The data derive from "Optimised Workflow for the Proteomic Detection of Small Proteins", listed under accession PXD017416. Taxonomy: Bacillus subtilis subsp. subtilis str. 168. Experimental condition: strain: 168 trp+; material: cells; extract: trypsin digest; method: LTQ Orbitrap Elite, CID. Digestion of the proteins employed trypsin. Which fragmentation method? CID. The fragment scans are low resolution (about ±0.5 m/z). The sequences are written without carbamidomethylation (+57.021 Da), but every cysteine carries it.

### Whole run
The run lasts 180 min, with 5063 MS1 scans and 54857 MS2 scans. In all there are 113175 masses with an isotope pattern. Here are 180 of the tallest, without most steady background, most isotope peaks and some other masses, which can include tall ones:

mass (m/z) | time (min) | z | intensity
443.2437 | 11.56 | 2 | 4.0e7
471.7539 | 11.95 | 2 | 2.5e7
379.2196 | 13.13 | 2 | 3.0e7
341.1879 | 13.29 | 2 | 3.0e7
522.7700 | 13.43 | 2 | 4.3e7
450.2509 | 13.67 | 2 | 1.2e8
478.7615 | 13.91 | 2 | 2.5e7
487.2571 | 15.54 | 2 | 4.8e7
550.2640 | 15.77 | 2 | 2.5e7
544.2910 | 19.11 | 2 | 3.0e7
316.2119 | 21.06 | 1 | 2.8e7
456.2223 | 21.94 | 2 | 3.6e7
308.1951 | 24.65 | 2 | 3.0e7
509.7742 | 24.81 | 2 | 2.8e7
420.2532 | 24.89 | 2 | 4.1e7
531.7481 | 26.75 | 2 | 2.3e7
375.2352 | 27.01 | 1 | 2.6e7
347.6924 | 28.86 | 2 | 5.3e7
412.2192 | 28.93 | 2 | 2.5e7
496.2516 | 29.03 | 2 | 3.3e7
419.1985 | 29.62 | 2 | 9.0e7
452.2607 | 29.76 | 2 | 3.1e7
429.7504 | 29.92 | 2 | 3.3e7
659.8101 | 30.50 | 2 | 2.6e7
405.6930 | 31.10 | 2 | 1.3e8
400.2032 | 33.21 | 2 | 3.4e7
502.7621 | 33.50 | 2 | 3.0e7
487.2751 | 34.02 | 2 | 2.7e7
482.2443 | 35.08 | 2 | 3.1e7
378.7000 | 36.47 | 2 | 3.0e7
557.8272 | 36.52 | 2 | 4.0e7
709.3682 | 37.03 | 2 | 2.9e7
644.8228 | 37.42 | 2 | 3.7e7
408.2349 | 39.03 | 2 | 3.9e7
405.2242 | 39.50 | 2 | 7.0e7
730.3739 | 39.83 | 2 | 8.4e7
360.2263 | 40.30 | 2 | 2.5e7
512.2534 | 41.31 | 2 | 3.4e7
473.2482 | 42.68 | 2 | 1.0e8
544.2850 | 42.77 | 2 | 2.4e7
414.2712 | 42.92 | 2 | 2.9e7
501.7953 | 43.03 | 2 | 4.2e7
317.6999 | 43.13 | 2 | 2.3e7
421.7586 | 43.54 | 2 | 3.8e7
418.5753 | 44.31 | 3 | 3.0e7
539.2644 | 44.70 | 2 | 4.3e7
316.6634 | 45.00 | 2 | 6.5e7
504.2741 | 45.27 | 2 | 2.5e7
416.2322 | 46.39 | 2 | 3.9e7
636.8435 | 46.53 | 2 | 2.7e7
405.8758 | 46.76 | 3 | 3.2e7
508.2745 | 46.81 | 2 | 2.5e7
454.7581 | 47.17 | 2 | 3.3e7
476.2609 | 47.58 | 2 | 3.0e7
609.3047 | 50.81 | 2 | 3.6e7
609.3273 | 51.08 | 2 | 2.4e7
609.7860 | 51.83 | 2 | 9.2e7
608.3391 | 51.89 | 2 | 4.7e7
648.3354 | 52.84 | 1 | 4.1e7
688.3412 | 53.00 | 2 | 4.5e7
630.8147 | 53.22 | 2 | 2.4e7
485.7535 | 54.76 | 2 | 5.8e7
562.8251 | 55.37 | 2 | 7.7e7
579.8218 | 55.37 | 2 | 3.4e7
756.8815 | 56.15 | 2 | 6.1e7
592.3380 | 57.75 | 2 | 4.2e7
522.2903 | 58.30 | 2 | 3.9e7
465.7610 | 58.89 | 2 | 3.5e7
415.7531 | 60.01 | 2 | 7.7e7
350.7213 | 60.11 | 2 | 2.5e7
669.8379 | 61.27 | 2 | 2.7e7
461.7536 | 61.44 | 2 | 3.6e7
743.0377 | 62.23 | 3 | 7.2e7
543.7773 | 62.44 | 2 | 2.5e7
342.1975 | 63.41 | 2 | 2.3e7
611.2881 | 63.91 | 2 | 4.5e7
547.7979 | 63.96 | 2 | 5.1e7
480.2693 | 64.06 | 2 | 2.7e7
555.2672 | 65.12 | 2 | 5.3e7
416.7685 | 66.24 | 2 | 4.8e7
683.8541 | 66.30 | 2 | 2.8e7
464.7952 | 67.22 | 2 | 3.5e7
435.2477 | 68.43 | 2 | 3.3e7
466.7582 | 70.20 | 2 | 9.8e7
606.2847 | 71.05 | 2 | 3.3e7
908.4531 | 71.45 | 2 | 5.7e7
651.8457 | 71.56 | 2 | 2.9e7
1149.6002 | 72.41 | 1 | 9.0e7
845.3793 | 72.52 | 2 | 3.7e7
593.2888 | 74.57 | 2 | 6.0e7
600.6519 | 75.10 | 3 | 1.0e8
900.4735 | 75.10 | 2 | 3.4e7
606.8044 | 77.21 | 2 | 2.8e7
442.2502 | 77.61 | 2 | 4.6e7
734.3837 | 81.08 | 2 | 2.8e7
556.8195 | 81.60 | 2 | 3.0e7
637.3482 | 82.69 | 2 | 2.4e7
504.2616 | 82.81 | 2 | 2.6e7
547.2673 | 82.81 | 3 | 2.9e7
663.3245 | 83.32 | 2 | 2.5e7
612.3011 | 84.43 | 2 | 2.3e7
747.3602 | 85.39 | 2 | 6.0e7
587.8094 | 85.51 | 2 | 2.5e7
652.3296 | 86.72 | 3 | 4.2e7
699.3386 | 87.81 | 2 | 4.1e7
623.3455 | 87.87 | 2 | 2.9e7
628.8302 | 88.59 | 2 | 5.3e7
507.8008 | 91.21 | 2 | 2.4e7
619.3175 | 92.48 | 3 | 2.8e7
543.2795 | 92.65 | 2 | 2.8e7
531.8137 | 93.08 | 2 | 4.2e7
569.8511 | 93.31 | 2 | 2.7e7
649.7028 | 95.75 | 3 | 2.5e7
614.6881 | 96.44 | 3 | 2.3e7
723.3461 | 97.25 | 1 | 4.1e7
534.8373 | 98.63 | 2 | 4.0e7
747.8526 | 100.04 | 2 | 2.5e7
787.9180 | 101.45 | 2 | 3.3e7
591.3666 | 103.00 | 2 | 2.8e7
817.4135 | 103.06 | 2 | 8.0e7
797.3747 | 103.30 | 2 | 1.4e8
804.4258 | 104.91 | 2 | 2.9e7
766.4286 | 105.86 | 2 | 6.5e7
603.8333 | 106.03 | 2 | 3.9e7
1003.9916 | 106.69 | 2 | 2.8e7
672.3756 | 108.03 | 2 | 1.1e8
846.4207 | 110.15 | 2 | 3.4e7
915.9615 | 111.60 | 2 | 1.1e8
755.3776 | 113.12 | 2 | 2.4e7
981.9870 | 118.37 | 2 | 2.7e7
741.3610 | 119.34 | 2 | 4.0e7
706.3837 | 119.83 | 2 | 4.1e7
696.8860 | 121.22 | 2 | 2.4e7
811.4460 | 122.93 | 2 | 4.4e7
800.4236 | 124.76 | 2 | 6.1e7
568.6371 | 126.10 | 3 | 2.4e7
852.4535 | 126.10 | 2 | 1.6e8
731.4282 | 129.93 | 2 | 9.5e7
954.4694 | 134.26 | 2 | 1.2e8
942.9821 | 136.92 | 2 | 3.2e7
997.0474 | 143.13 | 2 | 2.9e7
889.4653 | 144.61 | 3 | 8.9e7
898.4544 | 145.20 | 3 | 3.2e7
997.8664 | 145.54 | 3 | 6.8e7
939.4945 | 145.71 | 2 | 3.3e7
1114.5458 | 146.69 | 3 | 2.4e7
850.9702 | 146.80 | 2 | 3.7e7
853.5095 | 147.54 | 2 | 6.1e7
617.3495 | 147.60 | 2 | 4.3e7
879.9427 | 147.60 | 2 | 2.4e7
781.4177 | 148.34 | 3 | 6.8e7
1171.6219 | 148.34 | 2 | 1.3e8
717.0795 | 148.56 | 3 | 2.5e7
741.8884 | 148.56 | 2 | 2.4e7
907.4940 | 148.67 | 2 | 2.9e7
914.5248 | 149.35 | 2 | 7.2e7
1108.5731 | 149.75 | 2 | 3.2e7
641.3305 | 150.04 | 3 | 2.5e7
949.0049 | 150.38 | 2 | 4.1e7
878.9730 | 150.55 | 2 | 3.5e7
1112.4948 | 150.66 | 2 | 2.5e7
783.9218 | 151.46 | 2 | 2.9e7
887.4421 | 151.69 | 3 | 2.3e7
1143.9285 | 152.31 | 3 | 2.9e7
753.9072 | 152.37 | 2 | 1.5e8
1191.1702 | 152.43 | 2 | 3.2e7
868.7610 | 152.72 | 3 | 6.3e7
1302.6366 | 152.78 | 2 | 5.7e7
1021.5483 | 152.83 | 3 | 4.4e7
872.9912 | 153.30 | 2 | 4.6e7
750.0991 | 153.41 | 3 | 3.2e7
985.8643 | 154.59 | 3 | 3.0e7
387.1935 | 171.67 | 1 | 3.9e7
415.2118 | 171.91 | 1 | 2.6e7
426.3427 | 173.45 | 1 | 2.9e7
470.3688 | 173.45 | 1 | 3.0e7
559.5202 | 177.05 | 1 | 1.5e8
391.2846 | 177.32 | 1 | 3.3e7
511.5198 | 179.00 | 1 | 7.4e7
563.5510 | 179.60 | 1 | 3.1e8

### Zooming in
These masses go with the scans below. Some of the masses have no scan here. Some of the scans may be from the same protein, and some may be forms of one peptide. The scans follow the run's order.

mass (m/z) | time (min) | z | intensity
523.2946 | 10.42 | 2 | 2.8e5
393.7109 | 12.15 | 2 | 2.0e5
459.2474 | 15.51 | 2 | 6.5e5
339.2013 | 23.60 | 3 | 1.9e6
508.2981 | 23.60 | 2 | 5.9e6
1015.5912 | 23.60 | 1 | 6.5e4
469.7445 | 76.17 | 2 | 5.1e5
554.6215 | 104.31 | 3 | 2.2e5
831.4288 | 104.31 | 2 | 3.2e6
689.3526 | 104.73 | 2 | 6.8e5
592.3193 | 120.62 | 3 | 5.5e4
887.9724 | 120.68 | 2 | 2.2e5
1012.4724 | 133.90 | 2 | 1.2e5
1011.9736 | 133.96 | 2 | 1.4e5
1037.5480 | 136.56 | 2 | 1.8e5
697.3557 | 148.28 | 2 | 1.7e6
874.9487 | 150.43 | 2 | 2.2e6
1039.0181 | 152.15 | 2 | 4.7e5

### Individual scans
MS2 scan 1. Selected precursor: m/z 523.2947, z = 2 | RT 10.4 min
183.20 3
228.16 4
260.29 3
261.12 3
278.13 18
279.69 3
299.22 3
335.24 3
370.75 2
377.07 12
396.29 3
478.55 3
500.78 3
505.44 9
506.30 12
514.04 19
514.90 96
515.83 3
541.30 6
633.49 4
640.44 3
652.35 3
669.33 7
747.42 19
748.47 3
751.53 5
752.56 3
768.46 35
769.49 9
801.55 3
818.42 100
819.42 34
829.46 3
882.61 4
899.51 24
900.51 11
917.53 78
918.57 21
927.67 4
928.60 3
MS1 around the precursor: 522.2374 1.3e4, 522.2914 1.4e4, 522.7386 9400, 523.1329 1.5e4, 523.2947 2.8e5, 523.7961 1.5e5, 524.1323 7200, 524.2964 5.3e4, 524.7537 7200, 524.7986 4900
Shortlist: {"KVANQQVMK": "very high, 99%"}
From: Large ribosomal subunit protein bL20 (rplT, P55873)
Fragment ions: 278.13 y2 +MK, 377.07 y3 +V, 505.44 y4 +Q, 633.49 y5 +Q, 747.42 y6 +N, 818.42 y7 +A, 917.53 y8 +V, 228.16 b2 +KV, 299.22 b3 +A, 541.30 b5 +NQ, 669.33 b6 +Q, 768.46 b7 +V, 899.51 b8 +M, 396.29 b4-17, 652.35 b6-17, 751.53 b7-17, 882.61 b8-17, 514.04 p-18^2+, 748.47 y6 13C, 752.56 b7-17 13C, 769.49 b7 13C, 819.42 y7 13C, 918.57 y8 13C

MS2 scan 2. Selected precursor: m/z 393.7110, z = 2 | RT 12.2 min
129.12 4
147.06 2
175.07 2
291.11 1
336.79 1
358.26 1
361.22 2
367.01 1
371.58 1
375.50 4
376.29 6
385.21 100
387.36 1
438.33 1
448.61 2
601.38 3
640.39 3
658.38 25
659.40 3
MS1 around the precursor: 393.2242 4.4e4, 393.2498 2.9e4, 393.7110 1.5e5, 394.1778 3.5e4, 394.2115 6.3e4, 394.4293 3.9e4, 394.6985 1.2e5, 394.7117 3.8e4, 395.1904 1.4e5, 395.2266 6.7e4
Shortlist: {"KGYFGSK": "very high, 99%"}
From: Large ribosomal subunit protein bL20 (rplT, P55873)
Fragment ions: 601.38 y5, 658.38 y6 +G, 129.12 y1-18, 659.40 y6 13C

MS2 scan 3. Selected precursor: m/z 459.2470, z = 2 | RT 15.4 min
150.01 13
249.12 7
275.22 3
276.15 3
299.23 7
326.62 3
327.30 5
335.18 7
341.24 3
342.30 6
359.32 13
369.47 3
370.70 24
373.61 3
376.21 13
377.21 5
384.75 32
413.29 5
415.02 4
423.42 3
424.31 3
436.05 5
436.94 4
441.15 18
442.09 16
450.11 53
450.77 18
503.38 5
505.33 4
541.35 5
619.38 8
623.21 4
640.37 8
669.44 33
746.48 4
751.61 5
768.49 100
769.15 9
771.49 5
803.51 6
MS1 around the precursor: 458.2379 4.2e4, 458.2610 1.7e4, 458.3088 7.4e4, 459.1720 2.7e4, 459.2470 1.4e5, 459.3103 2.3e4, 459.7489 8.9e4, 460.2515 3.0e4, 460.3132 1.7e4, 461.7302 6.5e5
Against scan 1, the neutral mass is about 128.10 Da lighter. Recurring here: scan 1's y4. Moved by the same mass: scan 1's b5 to 413.29 (b4 here), b6 to 541.35 (b5 here), b7 to 640.37 (b6 here), b8 to 771.49 (b7 here).
Shortlist: {"VANQQVMK": "high, 95%"}
From: Large ribosomal subunit protein bL20 (rplT, P55873)
Fragment ions: 505.33 y4, 413.29 b4, 541.35 b5 +Q, 640.37 b6 +V, 771.49 b7 +M, 359.32 y3-18, 623.21 b6-17, 450.11 p-18^2+

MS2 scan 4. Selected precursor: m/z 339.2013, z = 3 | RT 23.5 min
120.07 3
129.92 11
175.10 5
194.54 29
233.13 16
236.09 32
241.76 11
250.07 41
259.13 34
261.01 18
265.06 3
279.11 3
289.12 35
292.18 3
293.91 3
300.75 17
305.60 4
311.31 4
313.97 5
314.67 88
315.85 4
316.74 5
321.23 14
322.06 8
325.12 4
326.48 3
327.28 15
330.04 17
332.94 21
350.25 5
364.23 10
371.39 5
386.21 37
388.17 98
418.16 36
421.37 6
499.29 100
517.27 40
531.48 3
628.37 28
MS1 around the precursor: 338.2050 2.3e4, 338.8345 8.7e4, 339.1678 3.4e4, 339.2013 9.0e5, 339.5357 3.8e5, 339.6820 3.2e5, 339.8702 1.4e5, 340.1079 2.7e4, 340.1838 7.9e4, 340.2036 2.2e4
Shortlist: {"KLSGIEVNR": "very high, 99%"}
From: Large ribosomal subunit protein bL20 (rplT, P55873)
Fragment ions: 175.10 y1 +R, 289.12 y2 +N, 388.17 y3 +V, 194.54 y3^2+, 517.27 y4 +E, 259.13 y4^2+, 386.21 b4, 499.29 b5 +I, 250.07 b5^2+, 628.37 b6 +E, 314.67 b6^2+, 364.23 b7^2+ +V, 421.37 b8^2+ +N

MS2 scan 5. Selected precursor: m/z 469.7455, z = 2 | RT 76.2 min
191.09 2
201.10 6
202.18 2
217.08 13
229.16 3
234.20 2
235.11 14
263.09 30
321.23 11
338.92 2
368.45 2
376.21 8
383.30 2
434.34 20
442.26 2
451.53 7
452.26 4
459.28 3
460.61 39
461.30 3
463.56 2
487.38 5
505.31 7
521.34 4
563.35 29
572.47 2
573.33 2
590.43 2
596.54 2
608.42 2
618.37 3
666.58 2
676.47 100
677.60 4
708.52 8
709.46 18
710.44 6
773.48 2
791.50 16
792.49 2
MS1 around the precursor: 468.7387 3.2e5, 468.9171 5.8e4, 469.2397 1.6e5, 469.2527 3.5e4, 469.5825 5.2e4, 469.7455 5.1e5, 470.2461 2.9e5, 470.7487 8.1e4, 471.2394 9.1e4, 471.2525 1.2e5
Shortlist: {"FDLELSSK": "very high, 99%"}
From: Poly(glycerol-phosphate) alpha-glucosyltransferase (tagE, P13484)
Fragment ions: 234.20 y2 +SK, 321.23 y3 +S, 434.34 y4 +L, 563.35 y5 +E, 676.47 y6 +L, 338.92 y6^2+, 791.50 y7 +D, 263.09 b2 +FD, 376.21 b3 +L, 505.31 b4 +E, 618.37 b5 +L, 217.08 y2-17, 773.48 y7-18, 487.38 b4-18, 235.11 a2, 460.61 p-18^2+, 677.60 y6 13C

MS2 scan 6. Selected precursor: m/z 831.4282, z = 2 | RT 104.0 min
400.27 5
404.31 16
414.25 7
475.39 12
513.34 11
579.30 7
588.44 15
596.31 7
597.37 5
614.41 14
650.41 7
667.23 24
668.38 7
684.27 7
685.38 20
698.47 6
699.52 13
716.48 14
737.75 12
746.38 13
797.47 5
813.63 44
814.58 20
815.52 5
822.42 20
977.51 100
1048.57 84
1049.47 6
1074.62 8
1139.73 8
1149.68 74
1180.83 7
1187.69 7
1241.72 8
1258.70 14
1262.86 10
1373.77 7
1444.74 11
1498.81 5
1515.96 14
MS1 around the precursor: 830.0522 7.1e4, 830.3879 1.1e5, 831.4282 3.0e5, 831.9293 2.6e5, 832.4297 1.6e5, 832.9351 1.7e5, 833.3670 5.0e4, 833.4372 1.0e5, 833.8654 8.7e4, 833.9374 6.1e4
Shortlist: {"AVNDLTAFNQLADAAK": "very high, 99%"}
From: Large ribosomal subunit protein bL20 (rplT, P55873)
Fragment ions: 404.31 y4, 475.39 y5 +A, 588.44 y6 +L, 716.48 y7 +Q, 977.51 y9 +FN, 1048.57 y10 +A, 1149.68 y11 +T, 1262.86 y12 +L, 746.38 y14^2+ +ND, 400.27 b4, 513.34 b5 +L, 614.41 b6 +T, 685.38 b7 +A, 1074.62 b10 +FNQ, 1187.69 b11 +L, 1258.70 b12 +A, 1373.77 b13 +D, 1444.74 b14 +A, 1515.96 b15 +A, 698.47 y7-18, 699.52 y7-17, 596.31 b6-18, 1241.72 b12-17, 1498.81 b15-17, 822.42 p-18^2+, 1049.47 y10 13C

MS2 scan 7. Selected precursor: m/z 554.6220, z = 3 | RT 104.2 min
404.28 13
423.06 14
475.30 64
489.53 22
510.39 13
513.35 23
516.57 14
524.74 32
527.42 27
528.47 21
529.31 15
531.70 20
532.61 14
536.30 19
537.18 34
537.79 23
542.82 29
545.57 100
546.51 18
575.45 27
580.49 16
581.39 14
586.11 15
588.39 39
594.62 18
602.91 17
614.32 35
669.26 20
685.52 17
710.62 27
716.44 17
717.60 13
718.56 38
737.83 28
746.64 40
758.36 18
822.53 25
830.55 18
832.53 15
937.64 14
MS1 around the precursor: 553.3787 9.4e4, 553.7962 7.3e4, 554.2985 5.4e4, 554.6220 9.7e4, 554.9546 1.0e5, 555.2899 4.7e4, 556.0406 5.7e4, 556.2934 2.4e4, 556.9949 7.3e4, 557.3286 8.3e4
Same neutral mass as scan 6, at another charge and at about the same time. Recurring here: that scan's b5, b6, b7, y4, y5, y6, y7 and y14^2+.
Shortlist: {"AVNDLTAFNQLADAAK": "very high, 99%"}
From: Large ribosomal subunit protein bL20 (rplT, P55873)
Fragment ions: 404.28 y4, 475.30 y5 +A, 588.39 y6 +L, 716.44 y7 +Q, 830.55 y8 +N, 489.53 y9^2+ +F, 524.74 y10^2+ +A, 575.45 y11^2+ +T, 746.64 y14^2+ +NDL, 513.35 b5, 614.32 b6 +T, 685.52 b7 +A, 832.53 b8 +F, 537.79 b10^2+ +NQ, 594.62 b11^2+ +L, 758.36 b15^2+

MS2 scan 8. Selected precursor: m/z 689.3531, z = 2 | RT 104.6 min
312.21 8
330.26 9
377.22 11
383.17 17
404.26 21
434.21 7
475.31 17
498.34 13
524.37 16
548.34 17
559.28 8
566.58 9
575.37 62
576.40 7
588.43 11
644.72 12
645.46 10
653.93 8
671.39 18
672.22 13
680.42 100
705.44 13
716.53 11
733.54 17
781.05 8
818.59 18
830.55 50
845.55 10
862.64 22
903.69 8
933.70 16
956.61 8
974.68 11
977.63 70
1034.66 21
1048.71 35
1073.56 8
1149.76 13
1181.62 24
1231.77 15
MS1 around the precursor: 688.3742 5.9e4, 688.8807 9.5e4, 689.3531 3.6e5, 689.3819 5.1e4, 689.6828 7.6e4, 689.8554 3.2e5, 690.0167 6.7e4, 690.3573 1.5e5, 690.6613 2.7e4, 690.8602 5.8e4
Relative to scan 6, this peptide measures about 284.15 Da lighter. Recurring here: that scan's y4, y5, y6, y7, y9, y10 and y11. Moved by the same mass: that scan's b6 to 330.26 (b3 here), b11 to 903.69 (b8 here), b12 to 974.68 (b9 here), b15 to 1231.77 (b12 here).
Shortlist: {"DLTAFNQLADAAK": "very high, 99%"}
From: Large ribosomal subunit protein bL20 (rplT, P55873)
Fragment ions: 404.26 y4, 475.31 y5 +A, 588.43 y6 +L, 716.53 y7 +Q, 830.55 y8 +N, 977.63 y9 +F, 1048.71 y10 +A, 1149.76 y11 +T, 575.37 y11^2+, 330.26 b3 +DLT, 548.34 b5 +AF, 903.69 b8 +NQL, 974.68 b9 +A, 1231.77 b12 +DAA, 566.58 y11-18^2+, 312.21 b3-18, 383.17 b4-18, 645.46 b6-17, 956.61 b9-18, 680.42 p-18^2+

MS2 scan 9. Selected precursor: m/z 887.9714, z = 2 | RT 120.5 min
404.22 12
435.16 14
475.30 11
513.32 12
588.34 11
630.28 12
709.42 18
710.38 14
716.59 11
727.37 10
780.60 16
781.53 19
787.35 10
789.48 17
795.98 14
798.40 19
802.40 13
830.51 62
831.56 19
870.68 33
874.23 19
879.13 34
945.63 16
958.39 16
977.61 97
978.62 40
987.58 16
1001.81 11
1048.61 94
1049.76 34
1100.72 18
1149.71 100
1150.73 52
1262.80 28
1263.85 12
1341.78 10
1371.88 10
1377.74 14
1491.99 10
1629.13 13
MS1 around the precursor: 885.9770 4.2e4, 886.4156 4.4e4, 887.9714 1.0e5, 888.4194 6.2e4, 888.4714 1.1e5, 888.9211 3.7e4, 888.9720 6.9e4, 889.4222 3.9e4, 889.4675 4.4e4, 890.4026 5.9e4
Against scan 7, the neutral mass is about 113.08 Da heavier. Shared peaks include scan 7's y4, y5, y6, y7 and y8. Shifted by that mass: scan 7's b6 to 727.37 (b7 here), b7 to 798.40 (b8 here), b8 to 945.63 (b9 here).
Shortlist: {"LAVNDLTAFNQLADAAK": "very high, 99%"}
From: Large ribosomal subunit protein bL20 (rplT, P55873)
Fragment ions: 404.22 y4, 475.30 y5 +A, 588.34 y6 +L, 716.59 y7 +Q, 830.51 y8 +N, 977.61 y9 +F, 1048.61 y10 +A, 1149.71 y11 +T, 1262.80 y12 +L, 1377.74 y13 +D, 1491.99 y14 +N, 795.98 y15^2+ +V, 513.32 b5, 727.37 b7 +LT, 798.40 b8 +A, 945.63 b9 +F, 1371.88 b13, 709.42 b7-18, 780.60 b8-18, 781.53 b8-17, 879.13 p-18^2+, 831.56 y8 13C, 978.62 y9 13C, 1049.76 y10 13C, 1150.73 y11 13C, 1263.85 y12 13C

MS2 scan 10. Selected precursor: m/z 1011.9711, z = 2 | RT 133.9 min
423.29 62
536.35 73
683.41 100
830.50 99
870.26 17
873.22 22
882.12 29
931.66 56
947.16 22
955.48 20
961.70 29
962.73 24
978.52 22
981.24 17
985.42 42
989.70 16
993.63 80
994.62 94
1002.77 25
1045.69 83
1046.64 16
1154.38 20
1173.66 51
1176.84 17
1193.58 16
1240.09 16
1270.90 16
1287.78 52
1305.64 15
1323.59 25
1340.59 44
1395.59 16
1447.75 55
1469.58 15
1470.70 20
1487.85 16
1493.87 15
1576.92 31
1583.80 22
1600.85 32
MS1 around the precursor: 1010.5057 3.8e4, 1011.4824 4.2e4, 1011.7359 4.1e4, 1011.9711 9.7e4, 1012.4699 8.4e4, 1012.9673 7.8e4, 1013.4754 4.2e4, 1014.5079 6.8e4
Shortlist: {"LFGEECNQNTFFLTFR": "very high, 99%"}
From: Poly(glycerol-phosphate) alpha-glucosyltransferase (tagE, P13484)
Fragment ions: 423.29 y3 +TFR, 536.35 y4 +L, 683.41 y5 +F, 830.50 y6 +F, 931.66 y7 +T, 1045.69 y8 +N, 1173.66 y9 +Q, 1287.78 y10 +N, 1447.75 y11 +C, 1576.92 y12 +E, 882.12 y14^2+ +GE, 955.48 y15^2+ +F, 978.52 b8, 1193.58 b10 +NT, 1340.59 b11 +F, 1600.85 b13 +FL, 1323.59 b11-17, 1470.70 b12-17, 1583.80 b13-17, 1046.64 y8 13C

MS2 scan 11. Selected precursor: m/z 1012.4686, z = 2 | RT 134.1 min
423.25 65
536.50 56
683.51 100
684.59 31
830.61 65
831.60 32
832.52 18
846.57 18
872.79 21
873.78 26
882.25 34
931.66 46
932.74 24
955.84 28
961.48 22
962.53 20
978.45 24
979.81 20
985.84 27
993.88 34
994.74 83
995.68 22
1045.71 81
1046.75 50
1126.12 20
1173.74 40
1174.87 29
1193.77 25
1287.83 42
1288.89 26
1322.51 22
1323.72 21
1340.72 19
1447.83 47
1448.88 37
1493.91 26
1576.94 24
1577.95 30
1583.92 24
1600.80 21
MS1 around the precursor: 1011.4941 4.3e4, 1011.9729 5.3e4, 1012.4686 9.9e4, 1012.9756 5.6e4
Shortlist: {"LFGEECNQNTFFLTFR picked at isotope +1": "high, 90%"}
From: Poly(glycerol-phosphate) alpha-glucosyltransferase (tagE, P13484)
Fragment ions: 423.25 y3 +TFR, 536.50 y4 +L, 683.51 y5 +F, 830.61 y6 +F, 931.66 y7 +T, 1045.71 y8 +N, 1173.74 y9 +Q, 1287.83 y10 +N, 1447.83 y11 +C, 1576.94 y12 +E, 882.25 y14^2+ +GE, 955.84 y15^2+ +F, 978.45 b8, 1193.77 b10 +NT, 1340.72 b11 +F, 1600.80 b13 +FL, 961.48 b8-17, 1583.92 b13-17, 684.59 y5 13C, 831.60 y6 13C, 932.74 y7 13C, 1046.75 y8 13C, 1174.87 y9 13C, 1288.89 y10 13C, 1448.88 y11 13C

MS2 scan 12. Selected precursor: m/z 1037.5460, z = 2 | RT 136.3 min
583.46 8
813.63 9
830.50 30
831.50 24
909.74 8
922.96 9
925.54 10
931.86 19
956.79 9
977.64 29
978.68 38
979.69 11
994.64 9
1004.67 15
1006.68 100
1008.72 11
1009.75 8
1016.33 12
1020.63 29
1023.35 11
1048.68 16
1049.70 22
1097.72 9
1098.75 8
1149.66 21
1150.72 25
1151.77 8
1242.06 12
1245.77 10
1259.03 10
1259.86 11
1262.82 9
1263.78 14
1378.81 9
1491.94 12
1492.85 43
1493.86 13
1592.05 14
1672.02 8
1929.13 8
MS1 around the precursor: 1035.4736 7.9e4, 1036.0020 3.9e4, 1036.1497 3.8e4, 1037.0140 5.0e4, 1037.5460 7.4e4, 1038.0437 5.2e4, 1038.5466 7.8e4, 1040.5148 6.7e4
Against scan 9, this peptide measures about 299.15 Da heavier. The peaks in common include that scan's y8, y9, y10, y11, y12 and y14. Shifted by that mass: that scan's b8 to 1097.72 (b11 here).
Shortlist: {"LADLAVNDLTAFNQLADAAK": "high, 90%"}
From: Large ribosomal subunit protein bL20 (rplT, P55873)
Fragment ions: 830.50 y8, 977.64 y9 +F, 1048.68 y10 +A, 1149.66 y11 +T, 1262.82 y12 +L, 1491.94 y14 +ND, 583.46 b6, 925.54 b9 +NDL, 1097.72 b11 +TA, 1245.77 y12-17

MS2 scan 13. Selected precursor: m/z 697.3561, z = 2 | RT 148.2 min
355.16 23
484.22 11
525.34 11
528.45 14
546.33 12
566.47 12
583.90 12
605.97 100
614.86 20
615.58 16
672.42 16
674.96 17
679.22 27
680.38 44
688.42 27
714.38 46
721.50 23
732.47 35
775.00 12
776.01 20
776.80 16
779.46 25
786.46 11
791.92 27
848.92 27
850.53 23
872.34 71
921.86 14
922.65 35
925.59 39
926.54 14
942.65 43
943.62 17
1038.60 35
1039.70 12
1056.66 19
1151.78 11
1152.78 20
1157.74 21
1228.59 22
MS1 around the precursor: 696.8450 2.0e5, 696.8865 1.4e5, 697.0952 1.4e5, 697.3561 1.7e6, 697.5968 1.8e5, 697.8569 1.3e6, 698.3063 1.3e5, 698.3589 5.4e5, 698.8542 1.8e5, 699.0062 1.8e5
Shortlist: {"MLADLAVNDLTAF": "very high, 99%"}
From: Large ribosomal subunit protein bL20 (rplT, P55873)
Fragment ions: 566.47 y5, 680.38 y6 +N, 779.46 y7 +V, 850.53 y8 +A, 615.58 b6, 714.38 b7 +V, 1056.66 b10 +NDL, 1157.74 b11 +T, 1228.59 b12 +A, 925.59 b9-18, 1038.60 b10-18, 688.42 p-18^2+, 1039.70 b10-18 13C

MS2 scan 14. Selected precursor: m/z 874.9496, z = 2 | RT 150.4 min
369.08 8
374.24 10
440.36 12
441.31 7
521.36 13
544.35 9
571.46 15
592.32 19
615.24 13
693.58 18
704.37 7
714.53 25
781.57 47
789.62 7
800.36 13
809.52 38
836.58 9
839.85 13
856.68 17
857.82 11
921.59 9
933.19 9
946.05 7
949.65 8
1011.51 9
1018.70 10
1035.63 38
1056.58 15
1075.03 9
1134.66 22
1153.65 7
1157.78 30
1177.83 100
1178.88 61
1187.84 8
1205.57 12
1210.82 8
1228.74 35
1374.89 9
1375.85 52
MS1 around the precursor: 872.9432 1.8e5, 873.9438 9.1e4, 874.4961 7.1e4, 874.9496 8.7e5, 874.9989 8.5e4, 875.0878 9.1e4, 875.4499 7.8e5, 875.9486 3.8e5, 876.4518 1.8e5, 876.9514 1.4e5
Compared with scan 13, this peptide measures about 355.19 Da heavier. Recurring here: scan 13's b6, b7, b10, b11 and b12. Shifted by that mass: scan 13's y5 to 921.59 (y8 here), y6 to 1035.63 (y9 here), y7 to 1134.66 (y10 here), y8 to 1205.57 (y11 here).
Shortlist: {"MLADLAVNDLTAFNQL": "very high, 98%"}
From: Large ribosomal subunit protein bL20 (rplT, P55873)
Fragment ions: 374.24 y3 +NQL, 521.36 y4 +F, 592.32 y5 +A, 693.58 y6 +T, 921.59 y8 +DL, 1035.63 y9 +N, 1134.66 y10 +V, 1205.57 y11 +A, 544.35 b5, 615.24 b6 +A, 714.53 b7 +V, 1056.58 b10 +NDL, 1157.78 b11 +T, 1228.74 b12 +A, 1375.85 b13 +F, 789.62 y7-17, 1018.70 y9-17, 1187.84 y11-18, 1210.82 b12-18

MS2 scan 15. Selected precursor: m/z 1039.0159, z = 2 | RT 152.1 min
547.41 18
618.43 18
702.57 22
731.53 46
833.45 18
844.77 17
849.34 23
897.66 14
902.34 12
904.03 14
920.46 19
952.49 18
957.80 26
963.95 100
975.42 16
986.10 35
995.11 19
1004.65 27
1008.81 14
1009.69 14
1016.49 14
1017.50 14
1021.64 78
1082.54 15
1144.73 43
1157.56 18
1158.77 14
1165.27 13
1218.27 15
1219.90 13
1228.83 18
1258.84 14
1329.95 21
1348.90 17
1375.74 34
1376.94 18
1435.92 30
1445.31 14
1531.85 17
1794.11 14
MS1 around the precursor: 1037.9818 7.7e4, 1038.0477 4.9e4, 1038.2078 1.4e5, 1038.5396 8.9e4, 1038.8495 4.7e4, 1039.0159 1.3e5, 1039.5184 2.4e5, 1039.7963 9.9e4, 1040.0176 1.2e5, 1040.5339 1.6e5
Relative to scan 14, this peptide measures about 328.13 Da heavier. The peaks in common include that scan's b11, b12 and b13. Shifted by that mass: scan 14's y3 to 702.57 (y7 here), y4 to 849.34 (y8 here), y5 to 920.46 (y9 here), y6 to 1021.64 (y10 here).
Shortlist: {"MLADLAVNDLTAFNQLADAA": "low, 60%", "something else": "low, 40%"}
From: Large ribosomal subunit protein bL20 (rplT, P55873), if the peptide is right
Fragment ions: 702.57 y7, 849.34 y8 +F, 920.46 y9 +A, 1021.64 y10 +T, 1157.56 b11, 1228.83 b12 +A, 1375.74 b13 +F, 902.34 y9-18, 1376.94 b13 13C

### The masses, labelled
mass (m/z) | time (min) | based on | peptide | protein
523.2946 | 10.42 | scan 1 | KVANQQVMK | rplT
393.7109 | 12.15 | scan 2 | KGYFGSK | rplT
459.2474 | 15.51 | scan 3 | VANQQVMK | rplT
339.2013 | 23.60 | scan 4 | KLSGIEVNR | rplT
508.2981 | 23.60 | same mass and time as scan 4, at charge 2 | KLSGIEVNR | rplT
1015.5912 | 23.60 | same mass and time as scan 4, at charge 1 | KLSGIEVNR | rplT
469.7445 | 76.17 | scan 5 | FDLELSSK | tagE
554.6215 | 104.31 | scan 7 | AVNDLTAFNQLADAAK | rplT
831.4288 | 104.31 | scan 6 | AVNDLTAFNQLADAAK | rplT
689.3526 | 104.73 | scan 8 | DLTAFNQLADAAK | rplT
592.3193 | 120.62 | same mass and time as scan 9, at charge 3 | LAVNDLTAFNQLADAAK | rplT
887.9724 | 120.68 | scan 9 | LAVNDLTAFNQLADAAK | rplT
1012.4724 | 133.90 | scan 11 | LFGEECNQNTFFLTFR picked at isotope +1 | tagE
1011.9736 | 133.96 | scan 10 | LFGEECNQNTFFLTFR | tagE
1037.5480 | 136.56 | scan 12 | LADLAVNDLTAFNQLADAAK | rplT
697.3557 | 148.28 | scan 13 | MLADLAVNDLTAF | rplT
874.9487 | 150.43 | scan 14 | MLADLAVNDLTAFNQL | rplT
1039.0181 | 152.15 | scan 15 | MLADLAVNDLTAFNQLADAA (uncertain) | rplT, if the peptide is right

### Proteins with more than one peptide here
- Scans 1, 2, 3, 4, 6, 7, 8, 9, 12, 13 and 14: 10 peptides of Large ribosomal subunit protein bL20 (rplT, P55873). These scans cover residues 22-28, 33-41, 84-92 and 94-114 of its 119 residues. Scan 15 may belong here too.
- Scans 5, 10 and 11: 2 peptides of Poly(glycerol-phosphate) alpha-glucosyltransferase (tagE, P13484). These scans cover residues 43-66 of its 673 residues.